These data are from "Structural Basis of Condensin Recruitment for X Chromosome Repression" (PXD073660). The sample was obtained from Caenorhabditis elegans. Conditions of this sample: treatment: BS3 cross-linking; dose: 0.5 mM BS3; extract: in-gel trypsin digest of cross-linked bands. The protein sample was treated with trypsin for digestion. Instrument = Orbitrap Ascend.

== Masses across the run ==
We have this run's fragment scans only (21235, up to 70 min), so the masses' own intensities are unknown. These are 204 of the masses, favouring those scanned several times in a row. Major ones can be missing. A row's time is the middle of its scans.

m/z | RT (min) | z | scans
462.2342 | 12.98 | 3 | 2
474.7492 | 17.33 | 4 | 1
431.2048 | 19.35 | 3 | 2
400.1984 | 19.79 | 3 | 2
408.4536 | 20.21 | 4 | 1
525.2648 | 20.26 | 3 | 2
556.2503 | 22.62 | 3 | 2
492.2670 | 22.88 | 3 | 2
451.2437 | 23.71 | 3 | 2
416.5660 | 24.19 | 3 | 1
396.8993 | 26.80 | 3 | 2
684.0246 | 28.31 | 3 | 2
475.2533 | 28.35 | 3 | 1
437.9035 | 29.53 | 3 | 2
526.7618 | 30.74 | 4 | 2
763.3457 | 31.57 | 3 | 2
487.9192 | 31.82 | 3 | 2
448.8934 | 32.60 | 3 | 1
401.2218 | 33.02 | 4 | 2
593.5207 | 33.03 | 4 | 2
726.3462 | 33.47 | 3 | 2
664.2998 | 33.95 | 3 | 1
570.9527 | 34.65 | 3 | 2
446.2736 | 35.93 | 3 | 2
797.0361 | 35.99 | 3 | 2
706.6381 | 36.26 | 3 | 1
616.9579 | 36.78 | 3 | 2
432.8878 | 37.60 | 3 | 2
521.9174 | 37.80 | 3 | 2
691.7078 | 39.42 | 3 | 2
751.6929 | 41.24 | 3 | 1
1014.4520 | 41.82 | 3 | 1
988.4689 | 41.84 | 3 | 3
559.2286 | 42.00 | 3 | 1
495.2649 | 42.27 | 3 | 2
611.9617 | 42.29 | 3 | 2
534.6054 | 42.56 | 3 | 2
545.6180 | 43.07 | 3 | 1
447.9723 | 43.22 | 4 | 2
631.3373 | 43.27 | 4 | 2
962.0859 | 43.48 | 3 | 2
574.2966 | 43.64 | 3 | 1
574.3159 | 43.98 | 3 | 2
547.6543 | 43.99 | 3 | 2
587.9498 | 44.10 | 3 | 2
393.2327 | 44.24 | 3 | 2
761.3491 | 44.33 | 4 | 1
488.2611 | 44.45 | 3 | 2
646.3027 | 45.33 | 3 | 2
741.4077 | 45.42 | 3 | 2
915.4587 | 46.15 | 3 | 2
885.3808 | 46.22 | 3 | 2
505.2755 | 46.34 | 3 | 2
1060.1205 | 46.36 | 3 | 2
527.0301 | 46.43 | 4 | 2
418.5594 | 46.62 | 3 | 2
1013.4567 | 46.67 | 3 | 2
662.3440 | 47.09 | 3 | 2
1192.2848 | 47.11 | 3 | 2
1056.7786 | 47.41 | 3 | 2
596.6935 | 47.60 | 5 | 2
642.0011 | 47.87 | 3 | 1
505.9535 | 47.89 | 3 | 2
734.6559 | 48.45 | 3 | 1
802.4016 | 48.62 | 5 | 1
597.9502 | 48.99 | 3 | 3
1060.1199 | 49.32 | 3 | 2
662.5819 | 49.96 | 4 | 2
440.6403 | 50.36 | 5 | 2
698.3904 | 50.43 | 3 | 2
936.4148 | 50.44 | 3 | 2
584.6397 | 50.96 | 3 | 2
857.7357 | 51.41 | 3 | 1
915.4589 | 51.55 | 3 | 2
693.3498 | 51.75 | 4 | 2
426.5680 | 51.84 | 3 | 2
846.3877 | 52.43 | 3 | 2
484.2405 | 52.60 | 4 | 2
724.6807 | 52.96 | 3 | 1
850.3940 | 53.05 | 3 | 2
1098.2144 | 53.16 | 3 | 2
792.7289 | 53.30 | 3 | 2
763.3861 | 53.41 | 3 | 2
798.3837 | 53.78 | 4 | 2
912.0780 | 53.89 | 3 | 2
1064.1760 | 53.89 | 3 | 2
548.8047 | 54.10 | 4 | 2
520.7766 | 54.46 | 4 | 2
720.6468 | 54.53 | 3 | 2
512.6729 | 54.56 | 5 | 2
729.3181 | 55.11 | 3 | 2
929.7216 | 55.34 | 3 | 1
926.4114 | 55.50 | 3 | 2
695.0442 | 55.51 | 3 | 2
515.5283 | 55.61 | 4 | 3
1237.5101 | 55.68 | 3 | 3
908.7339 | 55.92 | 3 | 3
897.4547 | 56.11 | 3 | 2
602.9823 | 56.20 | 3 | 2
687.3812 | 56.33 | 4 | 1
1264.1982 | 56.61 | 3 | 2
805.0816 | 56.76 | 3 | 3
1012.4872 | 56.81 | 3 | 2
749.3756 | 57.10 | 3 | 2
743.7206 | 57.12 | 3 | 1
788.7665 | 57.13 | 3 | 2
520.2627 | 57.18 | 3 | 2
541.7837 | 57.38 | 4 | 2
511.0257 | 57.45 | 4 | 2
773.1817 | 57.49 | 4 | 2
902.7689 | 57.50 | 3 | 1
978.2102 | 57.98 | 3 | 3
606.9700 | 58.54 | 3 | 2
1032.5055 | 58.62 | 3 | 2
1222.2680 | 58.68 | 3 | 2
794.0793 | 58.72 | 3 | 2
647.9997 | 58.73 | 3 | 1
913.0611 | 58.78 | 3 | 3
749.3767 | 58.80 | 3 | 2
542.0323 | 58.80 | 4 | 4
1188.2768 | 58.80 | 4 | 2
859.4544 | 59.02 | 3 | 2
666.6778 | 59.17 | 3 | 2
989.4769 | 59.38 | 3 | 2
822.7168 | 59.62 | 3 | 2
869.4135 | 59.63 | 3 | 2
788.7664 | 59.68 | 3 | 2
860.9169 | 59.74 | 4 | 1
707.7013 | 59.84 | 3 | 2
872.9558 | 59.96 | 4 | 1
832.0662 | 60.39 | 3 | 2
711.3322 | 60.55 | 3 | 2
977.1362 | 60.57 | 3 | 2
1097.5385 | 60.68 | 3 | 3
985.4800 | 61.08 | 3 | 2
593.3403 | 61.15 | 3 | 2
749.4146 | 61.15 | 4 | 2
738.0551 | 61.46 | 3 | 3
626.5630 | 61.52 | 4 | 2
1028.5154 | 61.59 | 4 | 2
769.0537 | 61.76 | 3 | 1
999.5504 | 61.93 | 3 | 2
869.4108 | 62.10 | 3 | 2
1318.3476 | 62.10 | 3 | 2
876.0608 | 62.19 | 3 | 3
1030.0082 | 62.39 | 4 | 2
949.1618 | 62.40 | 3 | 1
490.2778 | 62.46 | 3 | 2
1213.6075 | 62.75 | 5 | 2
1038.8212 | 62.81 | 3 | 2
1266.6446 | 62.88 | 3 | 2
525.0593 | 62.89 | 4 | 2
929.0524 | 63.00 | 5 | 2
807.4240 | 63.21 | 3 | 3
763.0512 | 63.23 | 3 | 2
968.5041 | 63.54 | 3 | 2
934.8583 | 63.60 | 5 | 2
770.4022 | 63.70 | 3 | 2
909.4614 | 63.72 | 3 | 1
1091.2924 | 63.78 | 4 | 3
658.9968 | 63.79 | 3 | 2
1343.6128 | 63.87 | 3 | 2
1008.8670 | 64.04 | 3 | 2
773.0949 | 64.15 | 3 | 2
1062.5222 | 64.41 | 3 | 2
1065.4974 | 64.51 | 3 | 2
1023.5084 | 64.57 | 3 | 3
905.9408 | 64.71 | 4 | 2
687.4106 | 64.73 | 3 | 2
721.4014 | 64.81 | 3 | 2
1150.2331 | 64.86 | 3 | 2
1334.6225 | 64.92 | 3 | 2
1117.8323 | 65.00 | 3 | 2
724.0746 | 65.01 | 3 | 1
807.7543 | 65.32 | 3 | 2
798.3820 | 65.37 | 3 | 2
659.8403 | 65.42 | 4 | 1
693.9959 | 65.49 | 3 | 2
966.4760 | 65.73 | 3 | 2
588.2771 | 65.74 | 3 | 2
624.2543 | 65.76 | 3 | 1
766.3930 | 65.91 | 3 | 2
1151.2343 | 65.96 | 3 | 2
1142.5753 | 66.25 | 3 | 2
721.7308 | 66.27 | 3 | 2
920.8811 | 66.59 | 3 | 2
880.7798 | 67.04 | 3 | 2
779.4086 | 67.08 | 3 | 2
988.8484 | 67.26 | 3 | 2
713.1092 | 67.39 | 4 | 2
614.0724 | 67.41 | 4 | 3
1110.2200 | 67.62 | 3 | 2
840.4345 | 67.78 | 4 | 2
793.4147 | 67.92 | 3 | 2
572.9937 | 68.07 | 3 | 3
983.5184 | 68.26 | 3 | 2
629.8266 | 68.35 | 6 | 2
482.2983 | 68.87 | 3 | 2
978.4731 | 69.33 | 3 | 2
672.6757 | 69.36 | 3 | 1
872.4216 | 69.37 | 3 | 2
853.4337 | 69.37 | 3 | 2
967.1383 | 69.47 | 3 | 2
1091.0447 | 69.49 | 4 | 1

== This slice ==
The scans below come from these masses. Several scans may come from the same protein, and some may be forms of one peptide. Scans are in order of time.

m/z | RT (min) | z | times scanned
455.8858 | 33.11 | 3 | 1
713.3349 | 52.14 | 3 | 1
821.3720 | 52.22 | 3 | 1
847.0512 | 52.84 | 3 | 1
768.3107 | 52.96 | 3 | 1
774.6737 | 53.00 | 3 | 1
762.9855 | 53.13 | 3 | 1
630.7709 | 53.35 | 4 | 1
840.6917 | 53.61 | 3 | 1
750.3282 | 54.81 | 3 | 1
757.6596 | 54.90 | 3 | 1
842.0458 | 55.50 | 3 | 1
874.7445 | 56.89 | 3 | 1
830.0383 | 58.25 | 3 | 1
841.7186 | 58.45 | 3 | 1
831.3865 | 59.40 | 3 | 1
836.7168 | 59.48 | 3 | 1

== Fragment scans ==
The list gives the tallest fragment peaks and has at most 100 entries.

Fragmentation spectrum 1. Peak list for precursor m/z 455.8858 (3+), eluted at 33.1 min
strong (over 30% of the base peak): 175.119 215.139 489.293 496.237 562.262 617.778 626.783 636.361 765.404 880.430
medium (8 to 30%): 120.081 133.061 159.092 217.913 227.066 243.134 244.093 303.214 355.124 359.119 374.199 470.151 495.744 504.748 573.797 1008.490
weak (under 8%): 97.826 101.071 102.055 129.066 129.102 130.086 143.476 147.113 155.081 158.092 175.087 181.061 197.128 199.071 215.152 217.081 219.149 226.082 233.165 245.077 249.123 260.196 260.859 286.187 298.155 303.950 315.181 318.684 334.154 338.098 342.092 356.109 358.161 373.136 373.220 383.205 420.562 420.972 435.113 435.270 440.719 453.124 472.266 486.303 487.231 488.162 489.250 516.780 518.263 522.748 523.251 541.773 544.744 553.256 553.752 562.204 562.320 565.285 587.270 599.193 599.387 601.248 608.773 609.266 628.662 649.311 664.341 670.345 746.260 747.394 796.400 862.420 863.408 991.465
Fragment annotation: {"175.119": "y1", "303.214": "y2", "489.293": "y3", "636.361": "y4", "318.684": "y4²⁺", "765.404": "y5", "383.205": "y5²⁺", "880.430": "y6", "440.719": "y6²⁺", "1008.490": "y7", "504.748": "y7²⁺", "562.262": "y8²⁺", "626.783": "y9²⁺", "243.134": "b2", "358.161": "b3", "601.248": "b5", "158.092": "y1-NH3", "286.187": "y2-NH3", "472.266": "y3-NH3", "747.394": "y5-H2O", "374.199": "y5-H2O²⁺", "862.420": "y6-H2O", "863.408": "y6-NH3", "991.465": "y7-NH3", "495.744": "y7-H2O²⁺", "496.237": "y7-NH3²⁺", "553.256": "y8-H2O²⁺", "553.752": "y8-NH3²⁺", "617.778": "y9-H2O²⁺", "215.139": "a2", "217.081": "int ED-CO", "227.066": "int ED-H2O", "244.093": "int DQ", "245.077": "int ED", "315.181": "int WK", "334.154": "int FW", "355.124": "int EDQ-H2O", "359.119": "int DQD", "373.136": "int EDQ", "488.162": "int EDQD", "101.071": "imm. Q", "102.055": "imm. E", "120.081": "imm. F", "159.092": "imm. W"}
Proposed peptides:
  IEDQDEFWKR (high, 99%)

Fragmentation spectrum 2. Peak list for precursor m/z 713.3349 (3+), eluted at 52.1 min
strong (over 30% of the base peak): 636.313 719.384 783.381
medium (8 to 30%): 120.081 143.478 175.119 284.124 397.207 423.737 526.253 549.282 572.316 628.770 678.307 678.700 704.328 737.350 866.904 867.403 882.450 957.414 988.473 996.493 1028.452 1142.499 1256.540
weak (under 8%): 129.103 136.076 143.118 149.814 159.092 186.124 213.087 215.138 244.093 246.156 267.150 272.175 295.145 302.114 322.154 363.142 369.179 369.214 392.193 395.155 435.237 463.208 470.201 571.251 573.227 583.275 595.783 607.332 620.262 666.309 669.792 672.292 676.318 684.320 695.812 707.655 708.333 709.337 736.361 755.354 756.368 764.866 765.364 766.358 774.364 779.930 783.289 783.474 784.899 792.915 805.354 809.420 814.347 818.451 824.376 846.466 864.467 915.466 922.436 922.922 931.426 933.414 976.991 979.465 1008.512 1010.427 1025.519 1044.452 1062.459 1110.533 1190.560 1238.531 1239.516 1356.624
Fragment annotation: {"175.119": "y1", "322.154": "y2", "435.237": "y3", "549.282": "y4", "636.313": "y5", "783.381": "y6", "392.193": "y6²⁺", "882.450": "y7", "996.493": "y8", "1110.533": "y9", "213.087": "b2", "284.124": "b3", "397.207": "b4", "526.253": "b5", "583.275": "b6", "684.320": "b7", "755.354": "b8", "957.414": "b10", "1028.452": "b11", "1142.499": "b12", "1256.540": "b13", "572.316": "y5-CH4SO", "719.384": "y6-CH4SO", "765.364": "y6-H2O", "766.358": "y6-NH3", "818.451": "y7-CH4SO", "979.465": "y8-NH3", "666.309": "b7-H2O", "737.350": "b8-H2O", "824.376": "b9-H2O", "1238.531": "b13-H2O", "1239.516": "b13-NH3", "369.214": "a4", "707.655": "p-NH3³⁺", "120.081": "imm. F"}
Proposed peptides:
  PDAIEGTASDANNVFSNLM(+15.99)R (high, 99%)

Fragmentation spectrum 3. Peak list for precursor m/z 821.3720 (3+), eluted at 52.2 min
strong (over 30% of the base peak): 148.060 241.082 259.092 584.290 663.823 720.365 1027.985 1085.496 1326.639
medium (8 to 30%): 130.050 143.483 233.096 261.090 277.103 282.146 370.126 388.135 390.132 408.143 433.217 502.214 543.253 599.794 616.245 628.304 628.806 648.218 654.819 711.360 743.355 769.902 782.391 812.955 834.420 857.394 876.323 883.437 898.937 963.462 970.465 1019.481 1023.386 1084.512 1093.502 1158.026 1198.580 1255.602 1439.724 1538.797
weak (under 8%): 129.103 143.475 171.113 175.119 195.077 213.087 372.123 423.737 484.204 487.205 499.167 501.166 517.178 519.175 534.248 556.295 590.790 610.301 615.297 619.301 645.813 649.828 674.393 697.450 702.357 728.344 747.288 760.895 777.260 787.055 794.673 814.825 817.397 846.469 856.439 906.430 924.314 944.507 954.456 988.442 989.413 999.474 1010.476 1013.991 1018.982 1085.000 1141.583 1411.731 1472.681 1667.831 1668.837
Fragment annotation: {"148.060": "y1", "277.103": "y2", "408.143": "y3", "924.314": "y7", "1023.386": "y8", "584.290": "b7", "782.391": "b9", "883.437": "b10", "970.465": "b11", "1085.496": "b12", "543.253": "b12²⁺", "1198.580": "b13", "599.794": "b13²⁺", "1255.602": "b14", "628.304": "b14²⁺", "1326.639": "b15", "663.823": "b15²⁺", "1439.724": "b16", "720.365": "b16²⁺", "1538.797": "b17", "769.902": "b17²⁺", "1667.831": "b18", "834.420": "b18²⁺", "898.937": "b19²⁺", "963.462": "b20²⁺", "1027.985": "b21²⁺", "1093.502": "b22²⁺", "1158.026": "b23²⁺", "130.050": "y1-H2O", "259.092": "y2-H2O", "390.132": "y3-H2O", "519.175": "y4-H2O", "648.218": "y5-H2O", "777.260": "y6-H2O", "433.217": "b10-H2O²⁺", "534.248": "b12-H2O²⁺", "590.790": "b13-H2O²⁺", "619.301": "b14-H2O²⁺", "654.819": "b15-H2O²⁺", "711.360": "b16-H2O²⁺", "760.895": "b17-H2O²⁺", "954.456": "b20-H2O²⁺", "1018.982": "b21-H2O²⁺", "1085.000": "b22-NH3²⁺", "556.295": "a7", "1411.731": "a16", "171.113": "int LG", "233.096": "int EM-CO", "261.090": "int EM", "370.126": "int EEE-H2O", "388.135": "int EEE", "487.205": "int VEEE", "502.214": "int PTTSD", "517.178": "int EEEE", "615.297": "int PTTSDL", "628.806": "b14²⁺ 13C", "1019.481": "b21-H2O²⁺ 13C", "1668.837": "b18 13C"}
Proposed peptides:
  GRGAGGQPTTSDLGAIVEEEEMEE (high, 99%)

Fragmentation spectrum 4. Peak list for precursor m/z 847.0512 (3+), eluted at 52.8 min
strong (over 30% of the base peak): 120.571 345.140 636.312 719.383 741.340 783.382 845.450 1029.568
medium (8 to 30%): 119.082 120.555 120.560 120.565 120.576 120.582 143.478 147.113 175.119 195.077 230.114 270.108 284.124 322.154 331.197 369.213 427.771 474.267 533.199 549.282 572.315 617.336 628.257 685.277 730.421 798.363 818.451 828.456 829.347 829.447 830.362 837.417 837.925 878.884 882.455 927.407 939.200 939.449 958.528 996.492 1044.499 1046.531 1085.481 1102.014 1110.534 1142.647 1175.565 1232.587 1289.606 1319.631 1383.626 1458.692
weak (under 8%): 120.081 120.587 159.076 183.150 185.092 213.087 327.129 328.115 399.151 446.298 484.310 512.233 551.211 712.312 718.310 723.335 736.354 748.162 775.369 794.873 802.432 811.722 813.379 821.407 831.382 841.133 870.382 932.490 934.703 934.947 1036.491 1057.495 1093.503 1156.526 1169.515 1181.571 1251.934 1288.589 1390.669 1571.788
Against scan 2, the neutral mass is about 401.15 Da heavier. The peaks in common include that scan's y1, y2, y4, y5, y6, y7, y8 and y9. Moved by the same mass: that scan's b5 to 927.407 (b8 here), b7 to 1085.481 (b10 here).
Fragment annotation: {"175.119": "y1", "322.154": "y2", "549.282": "y4", "636.312": "y5", "783.382": "y6", "882.455": "y7", "996.492": "y8", "1110.534": "y9", "1181.571": "y10", "1383.626": "y12", "230.114": "b2", "345.140": "b3", "628.257": "b6", "741.340": "b7", "927.407": "b8", "1085.481": "b10", "572.315": "y5-CH4SO", "719.383": "y6-CH4SO", "818.451": "y7-CH4SO", "932.490": "y8-CH4SO", "1046.531": "y9-CH4SO", "1093.503": "y9-NH3", "1319.631": "y12-CH4SO", "1390.669": "y13-CH4SO", "798.363": "y15-NH3²⁺", "213.087": "b2-NH3", "327.129": "b3-H2O", "328.115": "b3-NH3", "723.335": "b7-H2O", "284.124": "int PDA", "399.151": "int DPDA", "120.081": "imm. F"}
Proposed peptides:
  TQDPDAIE(+57.02)GTASDANNVFSNLM(+15.99)R (low, 50%)
  TQDPD(+57.02)AIEGTASDANNVFSNLM(+15.99)R (very low, 5%)
  TQDPDAIEGTASD(+57.02)ANNVFSNLM(+15.99)R (very low, 5%)
  something else (low, 40%)
These differ only in where the modification sits.

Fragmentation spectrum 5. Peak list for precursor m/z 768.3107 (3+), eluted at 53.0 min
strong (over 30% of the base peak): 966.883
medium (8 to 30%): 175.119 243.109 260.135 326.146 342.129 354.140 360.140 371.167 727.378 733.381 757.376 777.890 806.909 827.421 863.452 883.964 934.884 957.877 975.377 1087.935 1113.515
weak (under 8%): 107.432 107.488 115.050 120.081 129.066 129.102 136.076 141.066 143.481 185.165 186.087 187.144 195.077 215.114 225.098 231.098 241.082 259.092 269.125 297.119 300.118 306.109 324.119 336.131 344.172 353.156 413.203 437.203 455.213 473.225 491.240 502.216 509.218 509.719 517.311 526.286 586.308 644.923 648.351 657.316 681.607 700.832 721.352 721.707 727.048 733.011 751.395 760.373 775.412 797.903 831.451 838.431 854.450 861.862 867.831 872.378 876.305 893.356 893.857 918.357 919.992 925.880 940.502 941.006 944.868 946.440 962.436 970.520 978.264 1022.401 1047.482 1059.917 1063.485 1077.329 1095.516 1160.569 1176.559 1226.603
Fragment annotation: {"978.264": "y7", "1077.329": "y8", "129.066": "b2", "186.087": "b3", "243.109": "b4", "371.167": "b5", "872.378": "b10", "1113.515": "b13", "1226.603": "b14", "259.092": "y2-H2O", "360.140": "y3-CH4SO", "225.098": "b4-H2O", "353.156": "b5-H2O", "354.140": "b5-NH3", "1095.516": "b13-H2O", "215.114": "a4"}
Proposed peptides:
  GAGGQPTTSDLGAIVEEEEM(+15.99)EE with a calcium ion in place of two protons (+37.947 Da) (unlocalised) (low, 40%)
  something else (low, 60%)

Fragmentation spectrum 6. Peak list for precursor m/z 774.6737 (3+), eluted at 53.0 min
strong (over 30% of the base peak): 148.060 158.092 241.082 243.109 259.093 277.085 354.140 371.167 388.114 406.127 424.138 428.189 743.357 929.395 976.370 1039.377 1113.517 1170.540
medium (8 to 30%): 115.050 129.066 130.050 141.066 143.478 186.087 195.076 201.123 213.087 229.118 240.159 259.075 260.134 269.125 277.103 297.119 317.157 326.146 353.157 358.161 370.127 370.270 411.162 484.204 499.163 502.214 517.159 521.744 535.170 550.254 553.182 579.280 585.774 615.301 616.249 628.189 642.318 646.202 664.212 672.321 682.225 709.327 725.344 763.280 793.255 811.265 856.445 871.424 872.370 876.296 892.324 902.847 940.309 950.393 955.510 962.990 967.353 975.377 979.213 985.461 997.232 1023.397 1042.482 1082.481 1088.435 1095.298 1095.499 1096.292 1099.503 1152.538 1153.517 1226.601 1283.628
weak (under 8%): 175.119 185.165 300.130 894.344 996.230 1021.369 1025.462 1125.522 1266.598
Fragment annotation: none
Proposed peptides: no reliable match

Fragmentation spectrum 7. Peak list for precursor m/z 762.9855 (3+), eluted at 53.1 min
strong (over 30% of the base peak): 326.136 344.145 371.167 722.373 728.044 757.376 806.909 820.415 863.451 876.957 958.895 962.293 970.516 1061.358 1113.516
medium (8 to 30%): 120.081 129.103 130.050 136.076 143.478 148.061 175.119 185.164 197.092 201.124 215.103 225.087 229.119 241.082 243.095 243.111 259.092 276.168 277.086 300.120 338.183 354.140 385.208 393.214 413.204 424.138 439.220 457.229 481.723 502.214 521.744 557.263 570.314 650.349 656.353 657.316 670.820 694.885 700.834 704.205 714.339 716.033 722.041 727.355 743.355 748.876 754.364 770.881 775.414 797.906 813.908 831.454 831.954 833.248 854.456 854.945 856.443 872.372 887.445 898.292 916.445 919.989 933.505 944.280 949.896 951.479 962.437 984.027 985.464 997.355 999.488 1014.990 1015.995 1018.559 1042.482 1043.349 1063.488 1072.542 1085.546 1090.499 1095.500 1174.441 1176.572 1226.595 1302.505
Fragment annotation: {"148.061": "y1", "424.138": "y3", "704.205": "y5", "833.248": "y6", "962.293": "y7", "1061.358": "y8", "1174.441": "y9", "1302.505": "y11", "243.111": "b4", "371.167": "b5", "872.372": "b10", "985.464": "b11", "1042.482": "b12", "1113.516": "b13", "1226.595": "b14", "130.050": "y1-H2O", "259.092": "y2-H2O", "898.292": "y7-CH4SO", "944.280": "y7-H2O", "997.355": "y8-CH4SO", "1043.349": "y8-H2O", "354.140": "b5-NH3", "1095.500": "b13-H2O", "502.214": "int PTTSD"}
Proposed peptides:
  GAGGQPTTSDLGAIVEEEEM(+15.99)EE with a sodium ion in place of a proton (+21.982 Da) (unlocalised) (fairly high, 90%)

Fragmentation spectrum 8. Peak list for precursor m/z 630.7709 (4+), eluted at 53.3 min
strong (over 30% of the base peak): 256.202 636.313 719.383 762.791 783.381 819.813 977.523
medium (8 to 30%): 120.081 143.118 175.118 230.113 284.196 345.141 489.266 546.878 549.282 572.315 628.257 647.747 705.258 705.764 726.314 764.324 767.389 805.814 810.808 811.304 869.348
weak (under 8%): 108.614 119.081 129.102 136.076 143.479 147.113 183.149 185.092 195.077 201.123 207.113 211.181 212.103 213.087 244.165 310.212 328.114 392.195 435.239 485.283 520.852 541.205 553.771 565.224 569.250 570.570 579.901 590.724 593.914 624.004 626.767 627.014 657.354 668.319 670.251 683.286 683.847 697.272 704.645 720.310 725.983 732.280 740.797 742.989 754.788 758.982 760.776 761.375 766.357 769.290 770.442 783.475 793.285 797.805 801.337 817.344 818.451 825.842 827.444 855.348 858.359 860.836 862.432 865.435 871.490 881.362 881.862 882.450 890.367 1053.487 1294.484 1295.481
Against scan 2, the neutral mass is about 382.07 Da heavier. Shared peaks include that scan's y1, y3, y4, y5, y6, y6²⁺ and y7.
Fragment annotation: {"175.118": "y1", "435.239": "y3", "549.282": "y4", "636.313": "y5", "783.381": "y6", "392.195": "y6²⁺", "882.450": "y7", "825.842": "y15²⁺", "890.367": "y16²⁺", "230.113": "b2", "345.141": "b3", "628.257": "b6", "485.283": "y4-CH4SO", "572.315": "y5-CH4SO", "719.383": "y6-CH4SO", "766.357": "y6-NH3", "818.451": "y7-CH4SO", "881.362": "y16-H2O²⁺", "881.862": "y16-NH3²⁺", "212.103": "b2-H2O", "213.087": "b2-NH3", "328.114": "b3-NH3", "120.081": "imm. F"}
Proposed peptides:
  TQDPDAIEGTASDANNVFSNLM(+15.99)R with a calcium ion in place of two protons (+37.947 Da); the site is not settled (fairly high, 90%)

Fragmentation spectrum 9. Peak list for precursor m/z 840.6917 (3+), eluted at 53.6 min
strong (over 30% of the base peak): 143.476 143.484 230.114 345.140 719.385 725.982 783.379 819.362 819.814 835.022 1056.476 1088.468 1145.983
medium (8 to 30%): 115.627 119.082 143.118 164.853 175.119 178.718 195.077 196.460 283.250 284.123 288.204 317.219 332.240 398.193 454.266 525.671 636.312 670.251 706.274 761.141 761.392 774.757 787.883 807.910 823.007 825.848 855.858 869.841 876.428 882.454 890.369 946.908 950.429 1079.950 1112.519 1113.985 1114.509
Fragment annotation: {"175.119": "y1", "636.312": "y5", "783.379": "y6", "882.454": "y7", "825.848": "y15²⁺", "890.369": "y16²⁺", "946.908": "y17²⁺", "1088.468": "y20²⁺", "725.982": "y20³⁺", "1145.983": "y21²⁺", "230.114": "b2", "345.140": "b3", "719.385": "y6-CH4SO", "1079.950": "y20-NH3²⁺", "1113.985": "y21-CH4SO²⁺", "819.362": "p-CH4SO³⁺", "835.022": "p-NH3³⁺", "284.123": "int PDA"}
Proposed peptides:
  TQDPDAIEGTASDANNVFSNLM(+15.99)R with a calcium ion in place of two protons (+37.947 Da); the site is not settled (low, 40%)
  something else (low, 60%)

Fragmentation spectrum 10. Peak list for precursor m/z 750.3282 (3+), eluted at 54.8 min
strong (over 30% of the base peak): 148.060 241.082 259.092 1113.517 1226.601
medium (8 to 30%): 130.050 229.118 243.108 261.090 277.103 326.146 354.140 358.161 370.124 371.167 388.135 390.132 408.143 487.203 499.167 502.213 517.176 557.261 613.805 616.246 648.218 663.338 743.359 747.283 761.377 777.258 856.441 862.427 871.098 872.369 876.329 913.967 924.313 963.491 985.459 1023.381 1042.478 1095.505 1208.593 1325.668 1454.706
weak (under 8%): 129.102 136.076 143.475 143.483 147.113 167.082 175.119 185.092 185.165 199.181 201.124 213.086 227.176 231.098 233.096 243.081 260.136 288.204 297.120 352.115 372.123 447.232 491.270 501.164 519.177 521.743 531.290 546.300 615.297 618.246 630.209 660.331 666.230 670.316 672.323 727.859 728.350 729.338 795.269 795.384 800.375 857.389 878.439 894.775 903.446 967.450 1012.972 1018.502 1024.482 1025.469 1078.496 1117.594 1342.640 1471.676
Compared with scan 3, this peptide measures about 213.13 Da lighter. The peaks in common include that scan's y1, y2, y3, y7 and y8. Moved by the same mass: scan 3's b7 to 371.167 (b5 here), b10 to 670.316 (b8 here), b12 to 872.369 (b10 here), b13 to 985.459 (b11 here), b14 to 1042.478 (b12 here).
Fragment annotation: {"148.060": "y1", "277.103": "y2", "408.143": "y3", "666.230": "y5", "795.269": "y6", "924.313": "y7", "1023.381": "y8", "243.108": "b4", "371.167": "b5", "670.316": "b8", "872.369": "b10", "985.459": "b11", "1042.478": "b12", "1113.517": "b13", "1226.601": "b14", "1325.668": "b15", "1454.706": "b16", "130.050": "y1-H2O", "259.092": "y2-H2O", "390.132": "y3-H2O", "519.177": "y4-H2O", "648.218": "y5-H2O", "777.258": "y6-H2O", "354.140": "b5-NH3", "967.450": "b11-H2O", "1095.505": "b13-H2O", "1208.593": "b14-H2O", "201.124": "int DL-CO", "229.118": "int DL", "233.096": "int EM-CO", "243.081": "int EM-H2O", "261.090": "int EM", "358.161": "int VEE", "370.124": "int EEE-H2O", "388.135": "int EEE", "487.203": "int VEEE", "502.213": "int PTTSD", "517.176": "int EEEE", "615.297": "int PTTSDL"}
Proposed peptides:
  GAGGQPTTSDLGAIVEEEEMEE (high, 99%)

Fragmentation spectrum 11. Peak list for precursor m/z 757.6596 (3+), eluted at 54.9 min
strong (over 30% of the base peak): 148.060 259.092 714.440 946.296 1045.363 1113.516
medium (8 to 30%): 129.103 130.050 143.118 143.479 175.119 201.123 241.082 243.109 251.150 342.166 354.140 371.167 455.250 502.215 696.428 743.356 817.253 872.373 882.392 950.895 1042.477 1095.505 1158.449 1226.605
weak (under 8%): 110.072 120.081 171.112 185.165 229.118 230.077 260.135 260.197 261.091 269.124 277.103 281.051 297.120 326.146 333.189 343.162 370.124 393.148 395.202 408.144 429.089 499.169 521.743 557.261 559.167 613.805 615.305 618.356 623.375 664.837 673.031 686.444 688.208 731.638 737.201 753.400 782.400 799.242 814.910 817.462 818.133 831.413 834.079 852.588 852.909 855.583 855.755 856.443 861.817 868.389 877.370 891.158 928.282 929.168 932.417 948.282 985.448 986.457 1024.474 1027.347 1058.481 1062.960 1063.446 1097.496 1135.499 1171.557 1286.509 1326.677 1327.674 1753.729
Compared with scan 7, this peptide measures about 15.98 Da lighter. Shared peaks include that scan's b4, b5, b10, b12, b13, b14 and y1. Moved by the same mass: that scan's y6 to 817.253, y7 to 946.296, y8 to 1045.363, y9 to 1158.449, y11 to 1286.509.
Fragment annotation: {"148.060": "y1", "277.103": "y2", "408.144": "y3", "559.167": "y4", "688.208": "y5", "817.253": "y6", "946.296": "y7", "1045.363": "y8", "1158.449": "y9", "1286.509": "y11", "243.109": "b4", "371.167": "b5", "872.373": "b10", "1042.477": "b12", "1113.516": "b13", "1226.605": "b14", "130.050": "y1-H2O", "259.092": "y2-H2O", "799.242": "y6-H2O", "928.282": "y7-H2O", "1027.347": "y8-H2O", "354.140": "b5-NH3", "1024.474": "b12-H2O", "1095.505": "b13-H2O", "502.215": "int PTTSD"}
Proposed peptides:
  GAGGQPTTSDLGAIVEEEEMEE, carrying a sodium ion in place of a proton (+21.982 Da) at an undetermined site (fairly high, 90%)

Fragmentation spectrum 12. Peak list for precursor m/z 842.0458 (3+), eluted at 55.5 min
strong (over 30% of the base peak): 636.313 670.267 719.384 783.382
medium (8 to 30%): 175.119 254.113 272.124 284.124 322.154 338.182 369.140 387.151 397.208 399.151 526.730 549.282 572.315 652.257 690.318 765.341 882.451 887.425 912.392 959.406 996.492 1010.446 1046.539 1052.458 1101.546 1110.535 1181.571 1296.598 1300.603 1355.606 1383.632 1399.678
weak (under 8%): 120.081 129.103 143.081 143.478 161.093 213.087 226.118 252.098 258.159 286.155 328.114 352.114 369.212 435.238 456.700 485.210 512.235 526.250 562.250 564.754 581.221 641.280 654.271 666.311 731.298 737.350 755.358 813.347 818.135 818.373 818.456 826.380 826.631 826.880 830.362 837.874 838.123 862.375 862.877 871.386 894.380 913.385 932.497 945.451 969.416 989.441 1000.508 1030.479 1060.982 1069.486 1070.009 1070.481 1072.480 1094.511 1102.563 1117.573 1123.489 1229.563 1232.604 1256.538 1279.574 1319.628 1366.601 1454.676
Compared with scan 8, the neutral mass is about 4.06 Da heavier. The peaks in common include that scan's y1, y3, y4, y5, y6 and y7.
Fragment annotation: {"175.119": "y1", "322.154": "y2", "435.238": "y3", "549.282": "y4", "636.313": "y5", "783.382": "y6", "882.451": "y7", "996.492": "y8", "1110.535": "y9", "1181.571": "y10", "1296.598": "y11", "1383.632": "y12", "1454.676": "y13", "871.386": "y16²⁺", "1069.486": "y20²⁺", "272.124": "b2", "387.151": "b3", "670.267": "b6", "912.392": "b8", "969.416": "b9", "572.315": "y5-CH4SO", "719.384": "y6-CH4SO", "818.456": "y7-CH4SO", "932.497": "y8-CH4SO", "1046.539": "y9-CH4SO", "1117.573": "y10-CH4SO", "1232.604": "y11-CH4SO", "1279.574": "y11-NH3", "1319.628": "y12-CH4SO", "1366.601": "y12-NH3", "862.877": "y16-NH3²⁺", "1060.982": "y20-NH3²⁺", "254.113": "b2-H2O", "369.140": "b3-H2O", "581.221": "b5-H2O", "652.257": "b6-H2O", "765.341": "b7-H2O", "894.380": "b8-H2O", "1052.458": "b10-H2O", "1123.489": "b11-H2O", "213.087": "int DP", "284.124": "int PDA", "328.114": "int DPD", "397.208": "int PDAI", "399.151": "int DPDA", "526.250": "int PDAIE", "120.081": "imm. F"}
Proposed peptides:
  (+42.01)-TQDPDAIEGTASDANNVFSNLM(+15.99)R (medium, 80%)
  something else (very low, 20%)

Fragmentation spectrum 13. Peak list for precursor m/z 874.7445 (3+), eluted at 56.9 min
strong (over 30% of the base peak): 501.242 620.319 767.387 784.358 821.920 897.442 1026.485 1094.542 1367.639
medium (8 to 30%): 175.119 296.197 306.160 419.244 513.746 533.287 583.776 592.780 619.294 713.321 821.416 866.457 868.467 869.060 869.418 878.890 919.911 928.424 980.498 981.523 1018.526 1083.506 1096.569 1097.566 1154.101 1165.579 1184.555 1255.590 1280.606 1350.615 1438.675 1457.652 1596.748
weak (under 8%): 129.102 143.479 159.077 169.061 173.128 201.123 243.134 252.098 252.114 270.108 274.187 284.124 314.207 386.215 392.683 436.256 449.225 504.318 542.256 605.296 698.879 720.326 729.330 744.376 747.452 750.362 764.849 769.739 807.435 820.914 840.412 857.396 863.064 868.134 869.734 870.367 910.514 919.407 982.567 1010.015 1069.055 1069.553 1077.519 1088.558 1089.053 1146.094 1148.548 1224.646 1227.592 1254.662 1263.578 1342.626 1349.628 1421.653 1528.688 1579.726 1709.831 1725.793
Fragment annotation: {"175.119": "y1", "306.160": "y2", "419.244": "y3", "533.287": "y4", "620.319": "y5", "767.387": "y6", "866.457": "y7", "980.498": "y8", "1094.542": "y9", "1165.579": "y10", "1280.606": "y11", "1367.639": "y12", "1438.675": "y13", "1596.748": "y15", "1725.793": "y16", "386.215": "b3", "501.242": "b4", "713.321": "b6", "784.358": "b7", "392.683": "b7²⁺", "897.442": "b8", "449.225": "b8²⁺", "1026.485": "b9", "513.746": "b9²⁺", "1083.506": "b10", "542.256": "b10²⁺", "1184.555": "b11", "592.780": "b11²⁺", "1255.590": "b12", "1342.626": "b13", "1457.652": "b14", "729.330": "b14²⁺", "1528.688": "b15", "764.849": "b15²⁺", "878.890": "b17²⁺", "928.424": "b18²⁺", "750.362": "y6-NH3", "1077.519": "y9-NH3", "1148.548": "y10-NH3", "1263.578": "y11-NH3", "1349.628": "y12-H2O", "1350.615": "y12-NH3", "1421.653": "y13-NH3", "1579.726": "y15-NH3", "583.776": "b11-H2O²⁺", "619.294": "b12-H2O²⁺", "720.326": "b14-H2O²⁺", "919.911": "b18-NH3²⁺", "1227.592": "a12", "159.077": "int GT", "243.134": "int IE", "284.124": "int PDA"}
Proposed peptides:
  RTQDPDAIEGTASDANNVFSNLMR (high, 99%)

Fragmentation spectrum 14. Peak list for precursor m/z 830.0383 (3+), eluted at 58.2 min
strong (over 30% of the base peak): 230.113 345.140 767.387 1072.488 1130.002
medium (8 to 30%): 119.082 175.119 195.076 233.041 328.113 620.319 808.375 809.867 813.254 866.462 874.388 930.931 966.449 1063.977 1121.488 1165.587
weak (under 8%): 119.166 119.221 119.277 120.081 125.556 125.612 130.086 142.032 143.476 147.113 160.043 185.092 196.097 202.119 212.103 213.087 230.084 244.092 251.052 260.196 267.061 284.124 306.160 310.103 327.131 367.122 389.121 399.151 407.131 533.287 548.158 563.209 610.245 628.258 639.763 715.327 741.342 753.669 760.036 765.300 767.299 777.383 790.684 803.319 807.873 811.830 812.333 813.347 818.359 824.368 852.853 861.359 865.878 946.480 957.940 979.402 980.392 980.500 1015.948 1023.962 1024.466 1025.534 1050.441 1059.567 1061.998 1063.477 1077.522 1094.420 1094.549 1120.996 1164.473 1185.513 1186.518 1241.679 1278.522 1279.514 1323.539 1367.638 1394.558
Compared with scan 13, the neutral mass is about 134.12 Da lighter. Shared peaks include that scan's y4, y5, y6, y7, y8, y9, y10 and y12. Moved by the same mass: scan 13's b11 to 1050.441 (b10 here), b14 to 1323.539 (b13 here), b15 to 1394.558 (b14 here).
Fragment annotation: {"175.119": "y1", "306.160": "y2", "533.287": "y4", "620.319": "y5", "767.387": "y6", "866.462": "y7", "980.500": "y8", "1094.549": "y9", "1165.587": "y10", "1367.638": "y12", "874.388": "y16²⁺", "930.931": "y17²⁺", "966.449": "y18²⁺", "1023.962": "y19²⁺", "1072.488": "y20²⁺", "715.327": "y20³⁺", "1130.002": "y21²⁺", "753.669": "y21³⁺", "230.113": "b2", "345.140": "b3", "628.258": "b6", "741.342": "b7", "1050.441": "b10", "1323.539": "b13", "1394.558": "b14", "1077.522": "y9-NH3", "865.878": "y16-NH3²⁺", "957.940": "y18-NH3²⁺", "1063.477": "y20-H2O²⁺", "1063.977": "y20-NH3²⁺", "1120.996": "y21-H2O²⁺", "1185.513": "y22-NH3²⁺", "212.103": "b2-H2O", "213.087": "b2-NH3", "327.131": "b3-H2O", "328.113": "b3-NH3", "610.245": "b6-H2O", "202.119": "a2", "824.368": "p-NH3³⁺", "244.092": "int QD", "284.124": "int PDA", "310.103": "int E(+21.98)GT", "399.151": "int DPDA", "120.081": "imm. F", "1024.466": "y19²⁺ 13C"}
Proposed peptides:
  TQDPDAIEGTASDANNVFSNLMR with a sodium ion in place of a proton (+21.982 Da); the site is not settled (fairly high, 90%)

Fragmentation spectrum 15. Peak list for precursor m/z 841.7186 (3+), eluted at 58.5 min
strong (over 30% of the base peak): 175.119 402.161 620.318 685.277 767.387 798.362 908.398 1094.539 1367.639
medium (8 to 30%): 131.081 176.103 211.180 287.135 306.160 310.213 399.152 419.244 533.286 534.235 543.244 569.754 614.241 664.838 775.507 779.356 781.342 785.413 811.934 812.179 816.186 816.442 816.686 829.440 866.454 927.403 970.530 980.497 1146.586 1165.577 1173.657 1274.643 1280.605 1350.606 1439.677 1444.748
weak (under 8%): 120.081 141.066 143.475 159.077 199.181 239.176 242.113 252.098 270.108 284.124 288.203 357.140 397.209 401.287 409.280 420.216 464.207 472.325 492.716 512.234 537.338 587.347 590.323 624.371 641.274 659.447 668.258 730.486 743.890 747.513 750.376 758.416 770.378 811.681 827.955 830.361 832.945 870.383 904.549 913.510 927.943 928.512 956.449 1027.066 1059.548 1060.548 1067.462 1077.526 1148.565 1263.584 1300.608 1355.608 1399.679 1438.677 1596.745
Relative to scan 14, this peptide measures about 35.04 Da heavier. Shared peaks include scan 14's y4, y5, y6, y7, y8, y9, y10 and y12.
Fragment annotation: {"175.119": "y1", "306.160": "y2", "419.244": "y3", "533.286": "y4", "620.318": "y5", "767.387": "y6", "866.454": "y7", "980.497": "y8", "1094.539": "y9", "1165.577": "y10", "1280.605": "y11", "1367.639": "y12", "1438.677": "y13", "1596.745": "y15", "159.077": "b1", "287.135": "b2", "402.161": "b3", "614.241": "b5", "685.277": "b6", "798.362": "b7", "927.403": "b8", "1263.584": "y11-NH3", "1350.606": "y12-NH3", "270.108": "b2-NH3", "668.258": "b6-NH3", "781.342": "b7-NH3", "1067.462": "b10-H2O", "131.081": "a1", "284.124": "int PDA", "397.209": "int PDAI", "399.152": "int DPDA", "120.081": "imm. F", "1439.677": "y13 13C"}
Proposed peptides:
  (+57.02)-TQDPDAIEGTASDANNVFSNLMR (fairly high, 85%)
  something else (very low, 15%)

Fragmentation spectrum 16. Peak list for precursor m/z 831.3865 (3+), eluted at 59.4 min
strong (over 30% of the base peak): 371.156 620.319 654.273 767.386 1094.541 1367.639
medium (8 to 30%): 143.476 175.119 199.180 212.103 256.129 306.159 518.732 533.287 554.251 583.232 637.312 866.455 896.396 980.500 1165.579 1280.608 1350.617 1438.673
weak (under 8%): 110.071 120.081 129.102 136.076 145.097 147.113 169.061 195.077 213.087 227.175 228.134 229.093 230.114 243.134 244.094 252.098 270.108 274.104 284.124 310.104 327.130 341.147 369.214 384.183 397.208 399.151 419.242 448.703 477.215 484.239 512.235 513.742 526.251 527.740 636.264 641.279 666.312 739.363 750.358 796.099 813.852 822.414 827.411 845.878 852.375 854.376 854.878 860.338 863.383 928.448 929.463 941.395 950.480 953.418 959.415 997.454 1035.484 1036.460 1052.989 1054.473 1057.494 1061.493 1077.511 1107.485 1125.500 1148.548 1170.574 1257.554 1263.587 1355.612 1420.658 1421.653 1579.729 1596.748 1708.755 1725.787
Compared with scan 15, this peptide measures about 31.00 Da lighter. The peaks in common include that scan's y7, y8, y9, y10, y11, y12, y13 and y15. Shifted by that mass: that scan's b3 to 371.156, b5 to 583.232, b6 to 654.273, b8 to 896.396.
Fragment annotation: {"175.119": "y1", "306.159": "y2", "419.242": "y3", "533.287": "y4", "620.319": "y5", "767.386": "y6", "866.455": "y7", "980.500": "y8", "1094.541": "y9", "1165.579": "y10", "1280.608": "y11", "1367.639": "y12", "1438.673": "y13", "1596.748": "y15", "1061.493": "y20²⁺", "256.129": "b2", "371.156": "b3", "583.232": "b5", "654.273": "b6", "896.396": "b8", "953.418": "b9", "1054.473": "b10", "1125.500": "b11", "750.358": "y6-NH3", "1077.511": "y9-NH3", "1148.548": "y10-NH3", "1263.587": "y11-NH3", "1350.617": "y12-NH3", "1420.658": "y13-H2O", "1421.653": "y13-NH3", "1579.729": "y15-NH3", "854.878": "y16-NH3²⁺", "1052.989": "y20-NH3²⁺", "636.264": "b6-H2O", "1036.460": "b10-H2O", "1107.485": "b11-H2O", "228.134": "a2", "212.103": "int GTA-H2O", "213.087": "int DP", "229.093": "int NN", "230.114": "int GTA", "243.134": "int IE", "244.094": "int QD", "274.104": "int ASD", "284.124": "int PDA", "341.147": "int QDP", "397.208": "int PDAI", "399.151": "int DPDA", "526.251": "int PDAIE", "120.081": "imm. F"}
Proposed peptides:
  (+26.02)-TQDPDAIEGTASDANNVFSNLMR (medium, 65%)
  something else (very low, 35%)

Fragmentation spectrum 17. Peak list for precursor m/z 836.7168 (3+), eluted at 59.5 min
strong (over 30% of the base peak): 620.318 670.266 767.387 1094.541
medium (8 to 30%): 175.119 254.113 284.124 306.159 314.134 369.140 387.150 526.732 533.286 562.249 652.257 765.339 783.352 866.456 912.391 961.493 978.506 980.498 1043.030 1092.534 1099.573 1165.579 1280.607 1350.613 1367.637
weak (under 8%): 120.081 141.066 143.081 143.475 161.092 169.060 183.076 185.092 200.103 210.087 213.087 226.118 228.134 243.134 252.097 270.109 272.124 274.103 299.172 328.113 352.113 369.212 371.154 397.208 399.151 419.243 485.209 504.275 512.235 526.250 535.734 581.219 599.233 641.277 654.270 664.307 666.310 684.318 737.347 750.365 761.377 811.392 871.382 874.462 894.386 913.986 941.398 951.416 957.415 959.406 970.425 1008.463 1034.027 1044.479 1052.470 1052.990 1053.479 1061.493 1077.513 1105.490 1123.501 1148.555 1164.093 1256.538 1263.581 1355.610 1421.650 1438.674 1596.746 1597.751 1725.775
Against scan 15, the neutral mass is about 15.01 Da lighter. Recurring here: scan 15's y7, y8, y9, y10, y11, y12, y13 and y15. Shifted by that mass: that scan's b2 to 272.124, b3 to 387.150, b5 to 599.233, b6 to 670.266, b7 to 783.352.
Fragment annotation: {"175.119": "y1", "306.159": "y2", "419.243": "y3", "533.286": "y4", "620.318": "y5", "767.387": "y6", "866.456": "y7", "980.498": "y8", "1094.541": "y9", "1165.579": "y10", "1280.607": "y11", "1367.637": "y12", "684.318": "y12²⁺", "1438.674": "y13", "1596.746": "y15", "1725.775": "y16", "1061.493": "y20²⁺", "272.124": "b2", "387.150": "b3", "599.233": "b5", "670.266": "b6", "783.352": "b7", "912.391": "b8", "750.365": "y6-NH3", "1077.513": "y9-NH3", "1148.555": "y10-NH3", "1263.581": "y11-NH3", "1350.613": "y12-NH3", "1421.650": "y13-NH3", "1052.990": "y20-NH3²⁺", "254.113": "b2-H2O", "369.140": "b3-H2O", "581.219": "b5-H2O", "652.257": "b6-H2O", "765.339": "b7-H2O", "894.386": "b8-H2O", "185.092": "int DP-CO", "213.087": "int DP", "228.134": "int NL", "243.134": "int IE", "274.103": "int ASD", "284.124": "int PDA", "328.113": "int DPD", "397.208": "int PDAI", "399.151": "int DPDA", "526.250": "int PDAIE", "120.081": "imm. F", "1597.751": "y15 13C"}
Proposed peptides:
  (+42.01)-TQDPDAIEGTASDANNVFSNLMR (fairly high, 85%)
  something else (very low, 15%)

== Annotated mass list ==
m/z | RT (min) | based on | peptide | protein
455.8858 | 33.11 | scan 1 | IEDQDEFWKR | dpy-26
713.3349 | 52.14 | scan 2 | PDAIEGTASDANNVFSNLM(+15.99)R | dpy-26
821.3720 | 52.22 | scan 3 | GRGAGGQPTTSDLGAIVEEEEMEE | dpy-26
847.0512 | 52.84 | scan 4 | TQDPDAIE(+57.02)GTASDANNVFSNLM(+15.99)R (uncertain) | dpy-26, if the peptide is right
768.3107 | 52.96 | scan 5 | GAGGQPTTSDLGAIVEEEEM(+15.99)EE and a calcium ion in place of two protons (+37.947 Da), position not fixed by the fragments (only a guess) | dpy-26, if the peptide is right
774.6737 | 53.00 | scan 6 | unknown | -
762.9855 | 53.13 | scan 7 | GAGGQPTTSDLGAIVEEEEM(+15.99)EE plus a sodium ion in place of a proton (+21.982 Da), site not determined | dpy-26
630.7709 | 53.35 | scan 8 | TQDPDAIEGTASDANNVFSNLM(+15.99)R with a calcium ion in place of two protons (+37.947 Da); the site is not settled | dpy-26
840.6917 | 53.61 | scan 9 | TQDPDAIEGTASDANNVFSNLM(+15.99)R with a calcium ion in place of two protons (+37.947 Da) (unlocalised) (only a guess) | dpy-26, if the peptide is right
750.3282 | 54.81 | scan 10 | GAGGQPTTSDLGAIVEEEEMEE | dpy-26
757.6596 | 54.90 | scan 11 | GAGGQPTTSDLGAIVEEEEMEE with a sodium ion in place of a proton (+21.982 Da) (unlocalised) | dpy-26
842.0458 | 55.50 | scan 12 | (+42.01)-TQDPDAIEGTASDANNVFSNLM(+15.99)R (uncertain) | dpy-26, if the peptide is right
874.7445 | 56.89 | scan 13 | RTQDPDAIEGTASDANNVFSNLMR | dpy-26
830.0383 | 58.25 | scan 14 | TQDPDAIEGTASDANNVFSNLMR + a sodium ion in place of a proton (+21.982 Da) (site open) | dpy-26
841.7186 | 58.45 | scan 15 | (+57.02)-TQDPDAIEGTASDANNVFSNLMR | dpy-26
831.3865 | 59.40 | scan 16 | (+26.02)-TQDPDAIEGTASDANNVFSNLMR (uncertain) | dpy-26, if the peptide is right
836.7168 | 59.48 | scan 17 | (+42.01)-TQDPDAIEGTASDANNVFSNLMR | dpy-26

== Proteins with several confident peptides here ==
- Scans 1, 2, 3, 7, 8, 10, 11, 13, 14, 15 and 17: 6 peptides of Condensin complex subunit dpy-26 (dpy-26, G5EGE9). These scans cover residues 1198-1230 and 1240-1263 of its 1263 residues. Scans 4, 5, 9, 12 and 16 may belong here too.